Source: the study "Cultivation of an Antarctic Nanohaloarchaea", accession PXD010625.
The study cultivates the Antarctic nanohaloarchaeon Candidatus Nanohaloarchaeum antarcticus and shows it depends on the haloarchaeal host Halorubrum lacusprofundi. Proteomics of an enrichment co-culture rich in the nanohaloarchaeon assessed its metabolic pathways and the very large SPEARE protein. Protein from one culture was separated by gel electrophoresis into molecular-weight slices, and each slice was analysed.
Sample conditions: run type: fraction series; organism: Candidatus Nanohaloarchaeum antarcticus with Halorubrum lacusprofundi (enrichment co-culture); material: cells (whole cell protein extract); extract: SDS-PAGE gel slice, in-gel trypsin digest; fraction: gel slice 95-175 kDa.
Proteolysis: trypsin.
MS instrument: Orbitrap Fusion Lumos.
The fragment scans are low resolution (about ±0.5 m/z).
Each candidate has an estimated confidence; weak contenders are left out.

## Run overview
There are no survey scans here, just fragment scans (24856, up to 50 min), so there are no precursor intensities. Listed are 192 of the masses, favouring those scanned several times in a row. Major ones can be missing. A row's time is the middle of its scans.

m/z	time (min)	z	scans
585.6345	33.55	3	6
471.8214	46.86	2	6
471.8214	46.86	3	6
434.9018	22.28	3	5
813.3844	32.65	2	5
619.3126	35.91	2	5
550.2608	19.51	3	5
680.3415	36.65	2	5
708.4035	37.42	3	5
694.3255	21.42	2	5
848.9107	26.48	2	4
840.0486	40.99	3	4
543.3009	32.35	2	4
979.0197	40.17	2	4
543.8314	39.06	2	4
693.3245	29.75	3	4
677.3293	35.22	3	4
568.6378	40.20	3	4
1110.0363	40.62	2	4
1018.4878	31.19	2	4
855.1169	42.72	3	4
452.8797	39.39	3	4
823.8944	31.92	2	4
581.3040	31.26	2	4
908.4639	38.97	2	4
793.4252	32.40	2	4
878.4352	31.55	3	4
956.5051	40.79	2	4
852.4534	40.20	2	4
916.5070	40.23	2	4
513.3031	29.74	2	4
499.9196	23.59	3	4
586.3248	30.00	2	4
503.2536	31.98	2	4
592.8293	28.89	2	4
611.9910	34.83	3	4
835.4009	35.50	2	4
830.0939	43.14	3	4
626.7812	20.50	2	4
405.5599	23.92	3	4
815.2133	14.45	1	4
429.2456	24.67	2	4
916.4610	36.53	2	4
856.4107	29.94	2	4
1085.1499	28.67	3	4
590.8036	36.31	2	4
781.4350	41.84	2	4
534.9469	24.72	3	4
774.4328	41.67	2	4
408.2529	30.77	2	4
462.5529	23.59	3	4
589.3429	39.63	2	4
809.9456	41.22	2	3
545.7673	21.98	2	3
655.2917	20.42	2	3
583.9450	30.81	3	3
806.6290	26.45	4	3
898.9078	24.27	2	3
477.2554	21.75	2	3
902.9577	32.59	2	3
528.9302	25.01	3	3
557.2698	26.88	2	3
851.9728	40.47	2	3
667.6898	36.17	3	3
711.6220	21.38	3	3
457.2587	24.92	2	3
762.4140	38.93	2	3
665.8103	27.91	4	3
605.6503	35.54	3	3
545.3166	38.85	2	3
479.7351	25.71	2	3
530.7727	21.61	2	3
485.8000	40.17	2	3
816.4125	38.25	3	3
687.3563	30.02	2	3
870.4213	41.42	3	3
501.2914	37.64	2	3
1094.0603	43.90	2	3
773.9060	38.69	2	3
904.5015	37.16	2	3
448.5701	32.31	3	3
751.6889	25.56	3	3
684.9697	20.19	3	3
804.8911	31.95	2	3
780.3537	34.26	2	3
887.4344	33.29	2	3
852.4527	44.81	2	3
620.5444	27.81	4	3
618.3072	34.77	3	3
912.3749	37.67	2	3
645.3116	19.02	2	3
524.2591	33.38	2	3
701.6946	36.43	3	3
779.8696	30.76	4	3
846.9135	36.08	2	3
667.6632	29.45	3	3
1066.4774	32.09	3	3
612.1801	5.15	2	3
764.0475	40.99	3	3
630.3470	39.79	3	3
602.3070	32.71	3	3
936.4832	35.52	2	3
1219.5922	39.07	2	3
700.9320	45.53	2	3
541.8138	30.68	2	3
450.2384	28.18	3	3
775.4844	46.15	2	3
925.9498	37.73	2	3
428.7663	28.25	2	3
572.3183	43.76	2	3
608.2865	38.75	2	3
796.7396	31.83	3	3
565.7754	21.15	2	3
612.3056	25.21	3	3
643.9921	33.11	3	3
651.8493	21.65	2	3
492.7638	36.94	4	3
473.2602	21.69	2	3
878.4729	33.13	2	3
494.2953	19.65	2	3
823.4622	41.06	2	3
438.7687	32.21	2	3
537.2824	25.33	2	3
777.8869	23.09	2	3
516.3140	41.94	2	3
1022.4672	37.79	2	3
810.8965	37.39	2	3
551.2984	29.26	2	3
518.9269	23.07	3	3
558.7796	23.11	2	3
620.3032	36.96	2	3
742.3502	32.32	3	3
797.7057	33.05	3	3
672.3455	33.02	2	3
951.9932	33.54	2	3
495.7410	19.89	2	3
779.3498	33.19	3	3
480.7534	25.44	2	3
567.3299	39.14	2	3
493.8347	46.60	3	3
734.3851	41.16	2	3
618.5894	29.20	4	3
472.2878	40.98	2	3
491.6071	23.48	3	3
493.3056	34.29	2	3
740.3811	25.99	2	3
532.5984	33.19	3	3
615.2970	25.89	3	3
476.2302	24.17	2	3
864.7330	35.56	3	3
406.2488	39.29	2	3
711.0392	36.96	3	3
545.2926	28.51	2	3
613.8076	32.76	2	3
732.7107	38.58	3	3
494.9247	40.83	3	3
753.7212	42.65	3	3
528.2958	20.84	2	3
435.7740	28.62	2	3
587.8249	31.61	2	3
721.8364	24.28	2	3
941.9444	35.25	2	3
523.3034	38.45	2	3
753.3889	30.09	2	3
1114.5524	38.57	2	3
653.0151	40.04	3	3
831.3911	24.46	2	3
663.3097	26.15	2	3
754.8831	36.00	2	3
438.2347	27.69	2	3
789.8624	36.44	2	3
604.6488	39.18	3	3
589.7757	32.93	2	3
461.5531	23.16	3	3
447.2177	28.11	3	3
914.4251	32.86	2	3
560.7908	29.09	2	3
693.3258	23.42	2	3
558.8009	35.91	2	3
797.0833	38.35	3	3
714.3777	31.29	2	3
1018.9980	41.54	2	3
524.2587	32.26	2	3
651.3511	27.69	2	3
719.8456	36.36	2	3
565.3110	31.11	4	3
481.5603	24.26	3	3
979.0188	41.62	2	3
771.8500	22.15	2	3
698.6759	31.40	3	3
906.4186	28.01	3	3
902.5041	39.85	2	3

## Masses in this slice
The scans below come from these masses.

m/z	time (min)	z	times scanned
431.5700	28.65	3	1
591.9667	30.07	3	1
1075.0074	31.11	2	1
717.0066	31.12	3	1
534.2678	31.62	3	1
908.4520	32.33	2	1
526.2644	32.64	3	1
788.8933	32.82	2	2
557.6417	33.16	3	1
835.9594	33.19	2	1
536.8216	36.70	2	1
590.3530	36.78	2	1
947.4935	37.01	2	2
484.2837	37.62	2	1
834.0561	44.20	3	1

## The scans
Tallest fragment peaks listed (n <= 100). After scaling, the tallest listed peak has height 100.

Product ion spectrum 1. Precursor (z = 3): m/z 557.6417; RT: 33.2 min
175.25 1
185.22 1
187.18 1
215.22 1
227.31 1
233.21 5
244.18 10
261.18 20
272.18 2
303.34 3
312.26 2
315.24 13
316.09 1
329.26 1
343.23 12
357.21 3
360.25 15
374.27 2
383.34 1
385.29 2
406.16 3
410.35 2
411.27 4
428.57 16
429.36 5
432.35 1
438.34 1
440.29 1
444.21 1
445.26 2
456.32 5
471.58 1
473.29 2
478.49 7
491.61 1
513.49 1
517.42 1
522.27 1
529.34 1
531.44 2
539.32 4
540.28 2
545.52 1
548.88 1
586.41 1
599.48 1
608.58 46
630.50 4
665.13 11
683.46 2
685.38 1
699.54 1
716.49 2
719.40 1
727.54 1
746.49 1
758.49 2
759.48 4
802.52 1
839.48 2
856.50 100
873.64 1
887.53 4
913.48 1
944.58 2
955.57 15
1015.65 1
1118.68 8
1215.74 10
Interpreted peaks:
y2	303.34
y5	630.50
y6	759.48
y7	856.50
y7 2+	428.57
y8	955.57
y8 2+	478.49
y9	1118.68
y10	1215.74
y10 2+	608.58
y10 3+	406.16
y11 2+	665.13
b3	244.18
b4	343.23
b5	456.32
a4	315.24
Interpretation: AGDVIPYVPEVVEKR [0.99]

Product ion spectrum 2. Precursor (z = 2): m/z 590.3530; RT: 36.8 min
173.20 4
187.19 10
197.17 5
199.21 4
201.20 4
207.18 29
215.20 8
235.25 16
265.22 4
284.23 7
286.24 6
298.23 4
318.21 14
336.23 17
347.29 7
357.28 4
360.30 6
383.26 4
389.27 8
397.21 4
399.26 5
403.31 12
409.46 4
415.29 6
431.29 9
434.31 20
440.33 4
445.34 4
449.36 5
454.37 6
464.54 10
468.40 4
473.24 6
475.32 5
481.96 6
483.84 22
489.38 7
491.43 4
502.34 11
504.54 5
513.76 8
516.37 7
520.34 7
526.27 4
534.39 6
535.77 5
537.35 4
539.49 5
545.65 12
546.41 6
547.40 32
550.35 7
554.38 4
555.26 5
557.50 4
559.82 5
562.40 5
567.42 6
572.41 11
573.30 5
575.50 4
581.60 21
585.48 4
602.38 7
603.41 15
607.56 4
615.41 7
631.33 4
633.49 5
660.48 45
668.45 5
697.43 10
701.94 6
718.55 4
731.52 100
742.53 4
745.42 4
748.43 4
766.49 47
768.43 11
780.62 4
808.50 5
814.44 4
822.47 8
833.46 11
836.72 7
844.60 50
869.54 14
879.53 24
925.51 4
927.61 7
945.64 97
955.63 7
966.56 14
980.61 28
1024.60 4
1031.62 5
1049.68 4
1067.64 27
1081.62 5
Interpreted peaks:
y3	347.29
y4	434.31
y5	547.40
y6	660.48
y7	731.52
y8	844.60
y9	945.64
b2	235.25
b3	336.23
b4	449.36
b5	520.34
b6	633.49
b8	833.46
y9-H2O	927.61
y9-H2O 2+	464.54
b3-H2O	318.21
b4-H2O	431.29
b5-H2O	502.34
b6-H2O	615.41
a2	207.18
precursor-H2O 2+	581.60
Interpretation: AYTLAIISSIK [0.99]

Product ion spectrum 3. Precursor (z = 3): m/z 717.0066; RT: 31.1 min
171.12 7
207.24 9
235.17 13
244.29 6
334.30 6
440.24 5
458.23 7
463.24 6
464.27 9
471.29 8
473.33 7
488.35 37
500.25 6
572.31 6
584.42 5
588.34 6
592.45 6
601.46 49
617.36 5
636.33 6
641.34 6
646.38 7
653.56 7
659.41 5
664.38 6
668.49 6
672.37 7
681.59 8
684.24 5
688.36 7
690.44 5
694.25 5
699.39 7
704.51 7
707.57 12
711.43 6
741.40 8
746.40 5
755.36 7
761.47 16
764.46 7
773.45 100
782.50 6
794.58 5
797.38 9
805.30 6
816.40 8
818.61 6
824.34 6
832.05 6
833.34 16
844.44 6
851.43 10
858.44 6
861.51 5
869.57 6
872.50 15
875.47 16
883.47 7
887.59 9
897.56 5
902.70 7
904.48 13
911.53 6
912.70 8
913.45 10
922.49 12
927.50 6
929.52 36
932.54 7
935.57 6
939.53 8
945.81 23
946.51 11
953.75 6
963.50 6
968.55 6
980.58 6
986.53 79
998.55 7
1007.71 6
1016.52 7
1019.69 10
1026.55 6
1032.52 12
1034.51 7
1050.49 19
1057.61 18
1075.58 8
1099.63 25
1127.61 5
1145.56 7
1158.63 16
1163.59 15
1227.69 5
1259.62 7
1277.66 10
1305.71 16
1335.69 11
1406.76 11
Interpreted peaks:
y4	488.35
y5	601.46
y7	773.45
y8	872.50
y9	929.52
y10	986.53
y11	1099.63
y12	1227.69
b2	235.17
b3	334.30
b4	463.24
b5	592.45
b7	764.46
b8	851.43
b9	922.49
b10	1050.49
b11	1163.59
b13	1277.66
y4-NH3	471.29
y6-NH3	699.39
y9-H2O	911.53
y10-H2O	968.55
b7-H2O	746.40
b8-H2O	833.34
b9-H2O	904.48
b10-H2O	1032.52
b11-H2O	1145.56
b13-H2O	1259.62
a2	207.24
Interpretation: AYVEEDGSAQLGGVGDLPSER [0.99]

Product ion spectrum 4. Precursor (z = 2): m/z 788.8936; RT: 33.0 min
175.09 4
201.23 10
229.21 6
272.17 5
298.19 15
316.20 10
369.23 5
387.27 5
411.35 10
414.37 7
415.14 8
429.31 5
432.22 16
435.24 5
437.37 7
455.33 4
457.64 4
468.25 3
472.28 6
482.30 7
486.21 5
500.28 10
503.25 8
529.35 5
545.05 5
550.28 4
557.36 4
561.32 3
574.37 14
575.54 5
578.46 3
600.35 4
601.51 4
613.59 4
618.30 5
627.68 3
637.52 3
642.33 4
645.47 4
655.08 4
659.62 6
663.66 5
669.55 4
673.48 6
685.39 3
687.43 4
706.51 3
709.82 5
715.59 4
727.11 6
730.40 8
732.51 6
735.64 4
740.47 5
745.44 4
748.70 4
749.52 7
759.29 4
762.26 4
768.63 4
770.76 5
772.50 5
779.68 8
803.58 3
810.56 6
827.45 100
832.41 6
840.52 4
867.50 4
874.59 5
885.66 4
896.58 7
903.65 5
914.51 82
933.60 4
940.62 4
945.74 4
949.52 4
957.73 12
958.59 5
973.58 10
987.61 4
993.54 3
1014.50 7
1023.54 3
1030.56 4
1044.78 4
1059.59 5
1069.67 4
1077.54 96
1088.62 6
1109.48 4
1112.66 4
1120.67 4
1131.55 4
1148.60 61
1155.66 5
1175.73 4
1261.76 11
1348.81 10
Interpreted peaks:
y1	175.09
y3	432.22
y4	503.25
y5	574.37
y6	673.48
y7	730.40
y8	827.45
y9	914.51
y10	1077.54
y11	1148.60
y12	1261.76
y13	1348.81
b2	229.21
b3	316.20
b4	429.31
b5	500.28
y4-NH3	486.21
y9-H2O	896.58
y10-H2O	1059.59
y11-NH3	1131.55
b3-H2O	298.19
b4-H2O	411.35
b5-H2O	482.30
a2	201.23
a5	472.28
y5 M+1	575.54
Interpretation: DLSLAYSPGVAAPC[Carbamidomethyl]R [0.99]

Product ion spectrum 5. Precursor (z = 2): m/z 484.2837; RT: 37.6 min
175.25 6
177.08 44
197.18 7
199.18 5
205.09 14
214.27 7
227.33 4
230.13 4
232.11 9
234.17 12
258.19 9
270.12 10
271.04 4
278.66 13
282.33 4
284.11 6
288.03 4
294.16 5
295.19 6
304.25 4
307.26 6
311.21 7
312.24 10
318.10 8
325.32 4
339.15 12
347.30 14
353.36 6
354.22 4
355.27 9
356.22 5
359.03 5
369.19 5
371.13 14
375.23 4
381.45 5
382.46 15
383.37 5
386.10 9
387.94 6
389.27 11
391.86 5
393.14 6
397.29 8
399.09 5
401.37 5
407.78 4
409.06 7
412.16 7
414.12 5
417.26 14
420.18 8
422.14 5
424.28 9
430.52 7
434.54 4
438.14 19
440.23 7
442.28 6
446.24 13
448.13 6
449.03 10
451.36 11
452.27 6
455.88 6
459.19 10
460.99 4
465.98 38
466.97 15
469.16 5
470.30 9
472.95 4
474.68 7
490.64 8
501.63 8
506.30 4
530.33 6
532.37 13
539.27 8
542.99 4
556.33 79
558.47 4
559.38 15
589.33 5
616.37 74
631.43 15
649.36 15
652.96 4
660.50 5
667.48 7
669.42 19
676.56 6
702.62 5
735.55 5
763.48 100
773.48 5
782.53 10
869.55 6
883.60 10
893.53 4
Interpreted peaks:
y2	234.17
y3	347.30
y4	446.24
y5	559.38
y6	616.37
y7	763.48
y7 2+	382.46
b2	205.09
y8-NH3	893.53
a2	177.08
Interpretation: GFFGLVISK [0.95]

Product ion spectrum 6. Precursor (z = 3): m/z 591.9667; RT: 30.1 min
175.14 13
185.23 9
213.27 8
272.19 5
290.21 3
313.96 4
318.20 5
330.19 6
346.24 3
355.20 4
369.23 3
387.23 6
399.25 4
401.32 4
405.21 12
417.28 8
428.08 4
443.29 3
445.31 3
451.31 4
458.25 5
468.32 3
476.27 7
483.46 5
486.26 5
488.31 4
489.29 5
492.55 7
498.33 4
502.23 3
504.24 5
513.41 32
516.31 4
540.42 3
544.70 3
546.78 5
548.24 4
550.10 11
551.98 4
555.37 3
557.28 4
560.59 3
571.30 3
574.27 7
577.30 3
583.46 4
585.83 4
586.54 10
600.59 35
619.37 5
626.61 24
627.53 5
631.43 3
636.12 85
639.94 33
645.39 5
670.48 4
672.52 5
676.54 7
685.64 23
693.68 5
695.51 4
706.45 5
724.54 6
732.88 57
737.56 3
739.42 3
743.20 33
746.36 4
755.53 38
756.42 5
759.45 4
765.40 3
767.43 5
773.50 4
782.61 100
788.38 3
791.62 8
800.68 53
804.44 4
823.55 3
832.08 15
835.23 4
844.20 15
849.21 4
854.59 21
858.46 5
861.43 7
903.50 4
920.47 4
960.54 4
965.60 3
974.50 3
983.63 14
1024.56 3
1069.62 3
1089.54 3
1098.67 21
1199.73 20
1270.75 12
Interpreted peaks:
y4	513.41
y5	626.61
y6	755.53
y7	854.59
y8	983.63
y9	1098.67
y9 2+	550.10
y10	1199.73
y10 2+	600.59
y11	1270.75
y11 2+	636.12
y12 2+	685.64
y13 2+	743.20
y15 2+	844.20
b3	290.21
b4	405.21
b5	504.24
b9	920.47
y6-H2O	737.56
b5-H2O	486.26
y1 or b2	175.14
b15-H2O 2+ or y14-H2O 2+	791.62
y14 2+ or b15 2+	800.68
y5 M+1	627.53
y6 M+1	756.42
Interpretation: SSDDVATDEVELPIKR [0.99]

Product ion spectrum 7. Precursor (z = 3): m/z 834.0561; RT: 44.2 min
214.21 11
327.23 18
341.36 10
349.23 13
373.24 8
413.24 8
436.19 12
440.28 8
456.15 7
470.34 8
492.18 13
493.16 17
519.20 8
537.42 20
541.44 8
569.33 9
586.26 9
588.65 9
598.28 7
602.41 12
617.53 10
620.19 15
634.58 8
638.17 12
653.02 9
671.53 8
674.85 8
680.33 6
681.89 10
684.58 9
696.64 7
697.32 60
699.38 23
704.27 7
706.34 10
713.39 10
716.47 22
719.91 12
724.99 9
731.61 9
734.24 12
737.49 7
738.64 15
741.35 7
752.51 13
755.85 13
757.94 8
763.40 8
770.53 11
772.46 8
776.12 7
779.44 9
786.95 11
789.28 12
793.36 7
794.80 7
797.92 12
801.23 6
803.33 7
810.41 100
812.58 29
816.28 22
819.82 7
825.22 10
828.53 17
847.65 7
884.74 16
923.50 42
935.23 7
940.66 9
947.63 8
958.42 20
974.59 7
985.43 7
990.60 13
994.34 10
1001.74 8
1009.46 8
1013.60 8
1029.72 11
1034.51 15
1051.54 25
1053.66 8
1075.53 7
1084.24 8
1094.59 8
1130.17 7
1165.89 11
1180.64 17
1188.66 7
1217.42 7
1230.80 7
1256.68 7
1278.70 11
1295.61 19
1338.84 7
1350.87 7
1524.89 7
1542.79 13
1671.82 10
Interpreted peaks:
y3	349.23
y4	436.19
y5	537.42
y6	697.32
y7	810.41
y8	923.50
y9	1051.54
y10	1180.64
y11	1295.61
y13	1542.79
y14	1671.82
b2	214.21
b3	327.23
b4	440.28
b5	569.33
b6	716.47
b13 2+	789.28
y6-NH3	680.33
y7-NH3	793.36
y9-NH3	1034.51
b6-NH3	699.38
b7-NH3	812.58
b10-NH3	1188.66
a5	541.44
Interpretation: VNLLEFIESC[Carbamidomethyl]DEQIIC[Carbamidomethyl]TSSDK [0.99]

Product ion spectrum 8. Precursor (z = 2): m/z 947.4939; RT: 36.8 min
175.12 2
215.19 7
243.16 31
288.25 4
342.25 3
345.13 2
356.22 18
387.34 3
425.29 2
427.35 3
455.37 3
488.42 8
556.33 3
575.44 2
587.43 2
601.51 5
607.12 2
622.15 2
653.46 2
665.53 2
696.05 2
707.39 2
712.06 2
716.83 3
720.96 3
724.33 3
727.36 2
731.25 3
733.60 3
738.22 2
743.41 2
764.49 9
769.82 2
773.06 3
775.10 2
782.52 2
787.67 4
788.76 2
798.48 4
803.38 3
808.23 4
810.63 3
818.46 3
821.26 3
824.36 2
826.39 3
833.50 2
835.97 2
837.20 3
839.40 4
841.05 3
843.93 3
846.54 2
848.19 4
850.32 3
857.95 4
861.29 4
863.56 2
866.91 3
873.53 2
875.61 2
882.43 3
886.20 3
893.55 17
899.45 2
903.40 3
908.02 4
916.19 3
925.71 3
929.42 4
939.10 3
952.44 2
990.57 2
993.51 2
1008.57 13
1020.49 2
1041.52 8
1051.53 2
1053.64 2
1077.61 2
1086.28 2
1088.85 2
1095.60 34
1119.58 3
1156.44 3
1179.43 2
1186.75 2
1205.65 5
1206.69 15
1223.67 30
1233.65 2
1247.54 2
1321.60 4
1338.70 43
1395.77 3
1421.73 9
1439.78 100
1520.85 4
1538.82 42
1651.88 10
Interpreted peaks:
y1	175.12
y2	288.25
y3	387.34
y4	488.42
y5	601.51
y6	764.49
y7	893.55
y8	1008.57
y9	1095.60
y10	1223.67
y11	1338.70
y12	1439.78
y13	1538.82
y14	1651.88
b2	243.16
b3	356.22
b4	455.37
b5	556.33
y7-H2O	875.61
y8-H2O	990.57
y9-H2O	1077.61
y10-H2O	1205.65
y10-NH3	1206.69
y11-NH3	1321.60
y12-H2O	1421.73
y13-H2O	1520.85
b6-H2O	653.46
b7-NH3	782.52
a2	215.19
a4	427.35
Interpretation: IEIVTDQSDEYLTVLR [0.99]

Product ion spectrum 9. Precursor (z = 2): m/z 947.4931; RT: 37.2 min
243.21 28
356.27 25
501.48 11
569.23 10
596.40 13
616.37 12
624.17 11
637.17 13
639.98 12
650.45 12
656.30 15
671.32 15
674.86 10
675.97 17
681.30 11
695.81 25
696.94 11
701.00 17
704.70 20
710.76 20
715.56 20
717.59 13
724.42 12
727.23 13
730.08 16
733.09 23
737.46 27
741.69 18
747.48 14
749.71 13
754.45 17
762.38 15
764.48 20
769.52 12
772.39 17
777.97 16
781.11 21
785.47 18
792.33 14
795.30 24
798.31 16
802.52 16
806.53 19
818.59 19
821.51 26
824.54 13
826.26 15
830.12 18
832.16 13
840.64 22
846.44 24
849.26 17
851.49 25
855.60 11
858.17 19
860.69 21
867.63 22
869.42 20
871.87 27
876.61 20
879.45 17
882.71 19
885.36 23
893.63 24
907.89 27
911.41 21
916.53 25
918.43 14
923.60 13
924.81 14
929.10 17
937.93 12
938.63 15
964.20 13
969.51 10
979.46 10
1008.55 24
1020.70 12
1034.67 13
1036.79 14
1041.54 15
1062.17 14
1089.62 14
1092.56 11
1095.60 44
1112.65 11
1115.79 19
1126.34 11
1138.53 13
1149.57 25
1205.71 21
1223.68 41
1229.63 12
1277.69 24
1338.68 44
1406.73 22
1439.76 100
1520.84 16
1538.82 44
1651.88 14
Same precursor as scan 8 and at about the same time. Recurring here: that scan's y7, y8, y9, y10, y11, y12, y13 and y14.
Interpreted peaks:
y6	764.48
y7	893.63
y8	1008.55
y9	1095.60
y10	1223.68
y11	1338.68
y12	1439.76
y13	1538.82
y14	1651.88
b2	243.21
b3	356.27
b6	671.32
b12	1406.73
y6-NH3	747.48
y10-H2O	1205.71
y13-H2O	1520.84
b10-H2O	1112.65
precursor-H2O 2+	938.63
Interpretation: IEIVTDQSDEYLTVLR [0.99]

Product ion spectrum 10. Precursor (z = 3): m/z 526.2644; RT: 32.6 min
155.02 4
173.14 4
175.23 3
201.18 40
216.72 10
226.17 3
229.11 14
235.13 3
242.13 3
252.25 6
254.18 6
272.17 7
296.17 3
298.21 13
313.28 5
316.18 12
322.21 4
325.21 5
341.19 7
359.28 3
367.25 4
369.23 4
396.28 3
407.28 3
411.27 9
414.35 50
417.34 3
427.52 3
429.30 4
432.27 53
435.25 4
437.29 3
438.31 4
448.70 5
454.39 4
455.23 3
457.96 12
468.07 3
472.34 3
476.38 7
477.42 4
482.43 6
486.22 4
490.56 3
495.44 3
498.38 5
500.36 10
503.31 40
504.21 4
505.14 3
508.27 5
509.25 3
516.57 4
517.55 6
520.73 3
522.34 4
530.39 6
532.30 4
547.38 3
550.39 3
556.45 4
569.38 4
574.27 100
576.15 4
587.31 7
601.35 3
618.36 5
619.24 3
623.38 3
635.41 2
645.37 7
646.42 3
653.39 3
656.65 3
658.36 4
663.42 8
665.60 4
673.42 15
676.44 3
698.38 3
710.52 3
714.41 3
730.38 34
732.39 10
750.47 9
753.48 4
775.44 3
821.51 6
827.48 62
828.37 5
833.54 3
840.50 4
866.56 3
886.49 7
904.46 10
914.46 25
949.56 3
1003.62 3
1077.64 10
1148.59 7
The same neutral mass as scan 4, in a different charge state and at about the same time. Shared peaks include that scan's y4, y5, y6, y7, y8, y9, y10 and y11.
Interpreted peaks:
y1	175.23
y3	432.27
y3 2+	216.72
y4	503.31
y5	574.27
y6	673.42
y7	730.38
y8	827.48
y8 2+	414.35
y9	914.46
y9 2+	457.96
y10	1077.64
y11	1148.59
b2	229.11
b3	316.18
b4	429.30
b5	500.36
b6	663.42
b7	750.47
b9	904.46
b10	1003.62
b3-H2O	298.21
b4-H2O	411.27
b6-H2O	645.37
b7-H2O	732.39
a2	201.18
y4 M+1	504.21
b6-H2O M+1	646.42
y8 M+1	828.37
Interpretation: DLSLAYSPGVAAPC[Carbamidomethyl]R [0.98]

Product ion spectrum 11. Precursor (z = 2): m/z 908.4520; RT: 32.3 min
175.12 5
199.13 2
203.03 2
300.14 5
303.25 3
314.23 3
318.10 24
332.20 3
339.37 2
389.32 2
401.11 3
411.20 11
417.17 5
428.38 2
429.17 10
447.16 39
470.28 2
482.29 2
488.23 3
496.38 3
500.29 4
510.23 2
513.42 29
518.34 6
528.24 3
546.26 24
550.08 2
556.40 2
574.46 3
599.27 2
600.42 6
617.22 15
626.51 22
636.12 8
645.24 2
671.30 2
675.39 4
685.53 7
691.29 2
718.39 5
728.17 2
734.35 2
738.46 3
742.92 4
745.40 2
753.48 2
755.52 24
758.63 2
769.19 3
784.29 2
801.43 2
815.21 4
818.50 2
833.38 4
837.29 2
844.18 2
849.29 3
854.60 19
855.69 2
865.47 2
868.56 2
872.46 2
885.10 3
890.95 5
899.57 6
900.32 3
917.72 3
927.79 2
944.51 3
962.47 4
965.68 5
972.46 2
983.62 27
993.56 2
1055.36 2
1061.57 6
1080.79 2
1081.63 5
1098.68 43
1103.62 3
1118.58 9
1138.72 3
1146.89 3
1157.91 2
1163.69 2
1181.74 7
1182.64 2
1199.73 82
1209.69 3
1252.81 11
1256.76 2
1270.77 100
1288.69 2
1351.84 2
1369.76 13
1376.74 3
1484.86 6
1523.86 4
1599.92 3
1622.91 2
Compared with scan 6, this peptide measures about 42.01 Da heavier. The peaks in common include scan 6's y8, y9, y10, y11, y11 2+, y12 2+, y13 2+ and y15 2+. Shifted by that mass: scan 6's b3 to 332.20, b4 to 447.16, b5 to 546.26, b9 to 962.47.
Interpreted peaks:
y1	175.12
y2	303.25
y4	513.42
y5	626.51
y6	755.52
y7	854.60
y8	983.62
y9	1098.68
y10	1199.73
y11	1270.77
y11 2+	636.12
y12	1369.76
y12 2+	685.53
y13	1484.86
y13 2+	742.92
y14	1599.92
y15 2+	844.18
b3	332.20
b4	447.16
b5	546.26
b6	617.22
b7	718.39
b8	833.38
b9	962.47
b10	1061.57
y4-NH3	496.38
y6-NH3	738.46
y8-H2O	965.68
y9-NH3	1081.63
y10-H2O	1181.74
y11-H2O	1252.81
y12-H2O	1351.84
b2-H2O	199.13
b3-H2O	314.23
b4-H2O	429.17
b5-H2O	528.24
b6-H2O	599.27
b9-H2O	944.51
a5	518.34
precursor-H2O 2+	899.57
y7 M+1	855.69
Interpretation: [Acetyl]-SSDDVATDEVELPIKR [0.99]

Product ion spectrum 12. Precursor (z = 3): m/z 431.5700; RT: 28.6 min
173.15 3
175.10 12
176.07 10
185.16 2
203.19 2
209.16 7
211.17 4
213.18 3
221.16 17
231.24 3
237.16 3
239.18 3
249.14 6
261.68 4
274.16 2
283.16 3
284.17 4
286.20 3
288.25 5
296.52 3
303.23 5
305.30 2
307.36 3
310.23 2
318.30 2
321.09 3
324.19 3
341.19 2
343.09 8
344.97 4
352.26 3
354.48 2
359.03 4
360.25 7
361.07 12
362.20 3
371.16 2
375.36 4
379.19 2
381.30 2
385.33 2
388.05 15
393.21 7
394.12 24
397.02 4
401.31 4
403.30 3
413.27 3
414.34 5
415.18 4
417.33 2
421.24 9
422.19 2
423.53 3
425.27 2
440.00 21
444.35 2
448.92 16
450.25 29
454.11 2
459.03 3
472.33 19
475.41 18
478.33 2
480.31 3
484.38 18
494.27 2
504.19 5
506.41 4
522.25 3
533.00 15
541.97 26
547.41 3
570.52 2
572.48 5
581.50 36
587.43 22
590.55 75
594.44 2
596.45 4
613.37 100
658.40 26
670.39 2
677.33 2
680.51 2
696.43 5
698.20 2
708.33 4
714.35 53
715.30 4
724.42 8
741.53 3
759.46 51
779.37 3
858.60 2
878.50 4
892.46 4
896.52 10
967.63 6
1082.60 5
Interpreted peaks:
y1	175.10
y2	288.25
y3	401.31
y4	472.33
y5	587.43
y6	658.40
y7	759.46
y8	896.52
y8 2+	448.92
y9	967.63
y9 2+	484.38
y10	1082.60
y10 2+	541.97
y11 2+	590.55
y11 3+	394.12
b2	211.17
b9	892.46
y8-H2O 2+	440.00
y9-H2O 2+	475.41
y10-H2O 2+	533.00
y11-H2O 2+	581.50
b4-H2O	379.19
Interpretation: IPDAHTADALIR [0.99]

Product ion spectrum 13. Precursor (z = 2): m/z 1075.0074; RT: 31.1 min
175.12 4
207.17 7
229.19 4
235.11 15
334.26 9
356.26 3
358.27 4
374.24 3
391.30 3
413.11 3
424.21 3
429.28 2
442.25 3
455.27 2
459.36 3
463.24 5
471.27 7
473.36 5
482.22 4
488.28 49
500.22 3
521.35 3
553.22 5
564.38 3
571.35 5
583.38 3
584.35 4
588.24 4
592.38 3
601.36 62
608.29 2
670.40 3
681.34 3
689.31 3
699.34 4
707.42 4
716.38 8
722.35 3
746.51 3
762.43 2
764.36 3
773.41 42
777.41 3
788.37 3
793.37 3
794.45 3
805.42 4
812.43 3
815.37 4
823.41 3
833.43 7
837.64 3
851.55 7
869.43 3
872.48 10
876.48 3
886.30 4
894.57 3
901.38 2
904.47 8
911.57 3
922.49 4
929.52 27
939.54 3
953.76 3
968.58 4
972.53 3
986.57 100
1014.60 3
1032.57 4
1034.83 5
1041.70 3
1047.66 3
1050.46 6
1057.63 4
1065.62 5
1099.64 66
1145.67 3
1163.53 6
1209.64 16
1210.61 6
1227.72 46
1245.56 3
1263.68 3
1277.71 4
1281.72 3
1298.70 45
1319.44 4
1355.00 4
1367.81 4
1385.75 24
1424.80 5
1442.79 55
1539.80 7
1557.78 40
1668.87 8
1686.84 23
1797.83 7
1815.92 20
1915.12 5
Same neutral mass as scan 3, at another charge and at about the same time. Shared peaks include scan 3's y4, y5, y7, y8, y9, y10, y11 and y12.
Interpreted peaks:
y1	175.12
y3	391.30
y4	488.28
y5	601.36
y6	716.38
y7	773.41
y8	872.48
y9	929.52
y10	986.57
y11	1099.64
y12	1227.72
y13	1298.70
y14	1385.75
y15	1442.79
y16	1557.78
y17	1686.84
y18	1815.92
b2	235.11
b3	334.26
b4	463.24
b5	592.38
b6	707.42
b7	764.36
b9	922.49
b10	1050.46
b11	1163.53
b13	1277.71
y3-NH3	374.24
y4-NH3	471.27
y5-H2O	583.38
y5-NH3	584.35
y6-NH3	699.34
y9-H2O	911.57
y10-H2O	968.58
y12-H2O	1209.64
y13-NH3	1281.72
y14-H2O	1367.81
y15-H2O	1424.80
y16-H2O	1539.80
y17-H2O	1668.87
y18-H2O	1797.83
b6-H2O	689.31
b8-H2O	833.43
b9-H2O	904.47
a2	207.17
a5	564.38
a8	823.41
Interpretation: AYVEEDGSAQLGGVGDLPSER [0.99]

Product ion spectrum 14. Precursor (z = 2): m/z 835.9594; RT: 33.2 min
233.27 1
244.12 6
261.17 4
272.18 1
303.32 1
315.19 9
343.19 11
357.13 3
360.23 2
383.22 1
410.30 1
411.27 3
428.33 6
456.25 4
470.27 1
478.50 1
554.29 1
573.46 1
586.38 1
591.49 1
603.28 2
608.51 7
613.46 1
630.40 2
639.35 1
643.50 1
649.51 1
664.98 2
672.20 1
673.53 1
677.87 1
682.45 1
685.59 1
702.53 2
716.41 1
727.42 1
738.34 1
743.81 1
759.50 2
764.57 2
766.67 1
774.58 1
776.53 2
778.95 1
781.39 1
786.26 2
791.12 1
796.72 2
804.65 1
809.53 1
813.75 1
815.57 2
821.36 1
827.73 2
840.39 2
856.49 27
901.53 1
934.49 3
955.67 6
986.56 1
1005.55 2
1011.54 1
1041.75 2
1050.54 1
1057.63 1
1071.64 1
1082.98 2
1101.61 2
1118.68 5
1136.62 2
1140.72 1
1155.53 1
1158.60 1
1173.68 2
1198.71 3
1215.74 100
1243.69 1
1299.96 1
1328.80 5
Same neutral mass as scan 1, at another charge and at about the same time. Recurring here: scan 1's b3, b4, b5, y7, y8, y9, y10 and y10 2+.
Interpreted peaks:
y7	856.49
y8	955.67
y9	1118.68
y10	1215.74
y10 2+	608.51
y11	1328.80
b3	244.12
b4	343.19
b5	456.25
b10	1041.75
y10-NH3	1198.71
a4	315.19
a5	428.33
Interpretation: AGDVIPYVPEVVEKR [0.99]

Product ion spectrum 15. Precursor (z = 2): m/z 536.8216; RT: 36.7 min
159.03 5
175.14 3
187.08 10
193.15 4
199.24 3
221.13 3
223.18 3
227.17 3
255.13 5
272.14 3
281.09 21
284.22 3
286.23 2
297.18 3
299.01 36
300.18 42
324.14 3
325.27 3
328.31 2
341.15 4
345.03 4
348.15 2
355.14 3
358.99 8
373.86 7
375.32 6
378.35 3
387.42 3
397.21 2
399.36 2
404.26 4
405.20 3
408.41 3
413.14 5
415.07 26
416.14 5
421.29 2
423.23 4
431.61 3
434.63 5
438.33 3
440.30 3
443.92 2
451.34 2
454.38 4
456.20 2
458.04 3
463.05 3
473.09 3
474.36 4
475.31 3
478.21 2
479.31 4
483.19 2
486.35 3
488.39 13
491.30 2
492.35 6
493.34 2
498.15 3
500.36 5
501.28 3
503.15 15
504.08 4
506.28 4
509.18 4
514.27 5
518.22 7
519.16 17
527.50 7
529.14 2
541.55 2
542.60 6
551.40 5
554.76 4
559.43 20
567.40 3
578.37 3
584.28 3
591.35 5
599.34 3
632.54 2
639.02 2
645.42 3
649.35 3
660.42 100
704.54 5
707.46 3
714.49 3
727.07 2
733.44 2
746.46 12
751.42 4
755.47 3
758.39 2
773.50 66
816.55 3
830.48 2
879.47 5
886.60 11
Interpreted peaks:
y1	175.14
y3	375.32
y4	488.39
y5	559.43
y6	660.42
y7	773.50
y8	886.60
b2	187.08
b3	300.18
b5	514.27
y7-H2O	755.47
a3	272.14
Interpretation: DALITALSIR [0.99]

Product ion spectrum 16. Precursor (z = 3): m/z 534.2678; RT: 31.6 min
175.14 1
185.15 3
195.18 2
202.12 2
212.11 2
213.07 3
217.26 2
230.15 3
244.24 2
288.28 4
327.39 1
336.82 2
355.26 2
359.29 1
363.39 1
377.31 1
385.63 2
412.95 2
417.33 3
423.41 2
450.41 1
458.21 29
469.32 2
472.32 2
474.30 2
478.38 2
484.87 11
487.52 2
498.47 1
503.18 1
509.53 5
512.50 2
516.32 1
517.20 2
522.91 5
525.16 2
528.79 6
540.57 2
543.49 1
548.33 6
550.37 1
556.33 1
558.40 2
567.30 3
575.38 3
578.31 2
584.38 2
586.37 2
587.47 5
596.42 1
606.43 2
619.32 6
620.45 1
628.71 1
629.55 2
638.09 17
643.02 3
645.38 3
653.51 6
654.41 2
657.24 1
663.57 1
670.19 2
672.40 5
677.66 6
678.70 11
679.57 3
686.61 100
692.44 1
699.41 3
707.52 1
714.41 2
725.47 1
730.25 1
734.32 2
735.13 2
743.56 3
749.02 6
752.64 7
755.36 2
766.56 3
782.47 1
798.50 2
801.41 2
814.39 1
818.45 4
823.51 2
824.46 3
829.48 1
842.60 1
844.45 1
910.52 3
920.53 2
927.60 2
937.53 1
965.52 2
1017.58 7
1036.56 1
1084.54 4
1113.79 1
Interpreted peaks: none
Interpretation: no reliable match

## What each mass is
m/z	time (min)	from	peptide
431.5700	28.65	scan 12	IPDAHTADALIR
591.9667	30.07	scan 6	SSDDVATDEVELPIKR
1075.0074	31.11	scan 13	AYVEEDGSAQLGGVGDLPSER
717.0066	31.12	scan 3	AYVEEDGSAQLGGVGDLPSER
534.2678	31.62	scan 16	unassigned
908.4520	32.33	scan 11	[Acetyl]-SSDDVATDEVELPIKR
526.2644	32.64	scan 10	DLSLAYSPGVAAPC[Carbamidomethyl]R
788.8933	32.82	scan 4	DLSLAYSPGVAAPC[Carbamidomethyl]R
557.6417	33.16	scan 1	AGDVIPYVPEVVEKR
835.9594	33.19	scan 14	AGDVIPYVPEVVEKR
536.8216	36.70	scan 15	DALITALSIR
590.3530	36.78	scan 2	AYTLAIISSIK
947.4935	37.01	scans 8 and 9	IEIVTDQSDEYLTVLR
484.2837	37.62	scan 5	GFFGLVISK
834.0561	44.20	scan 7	VNLLEFIESC[Carbamidomethyl]DEQIIC[Carbamidomethyl]TSSDK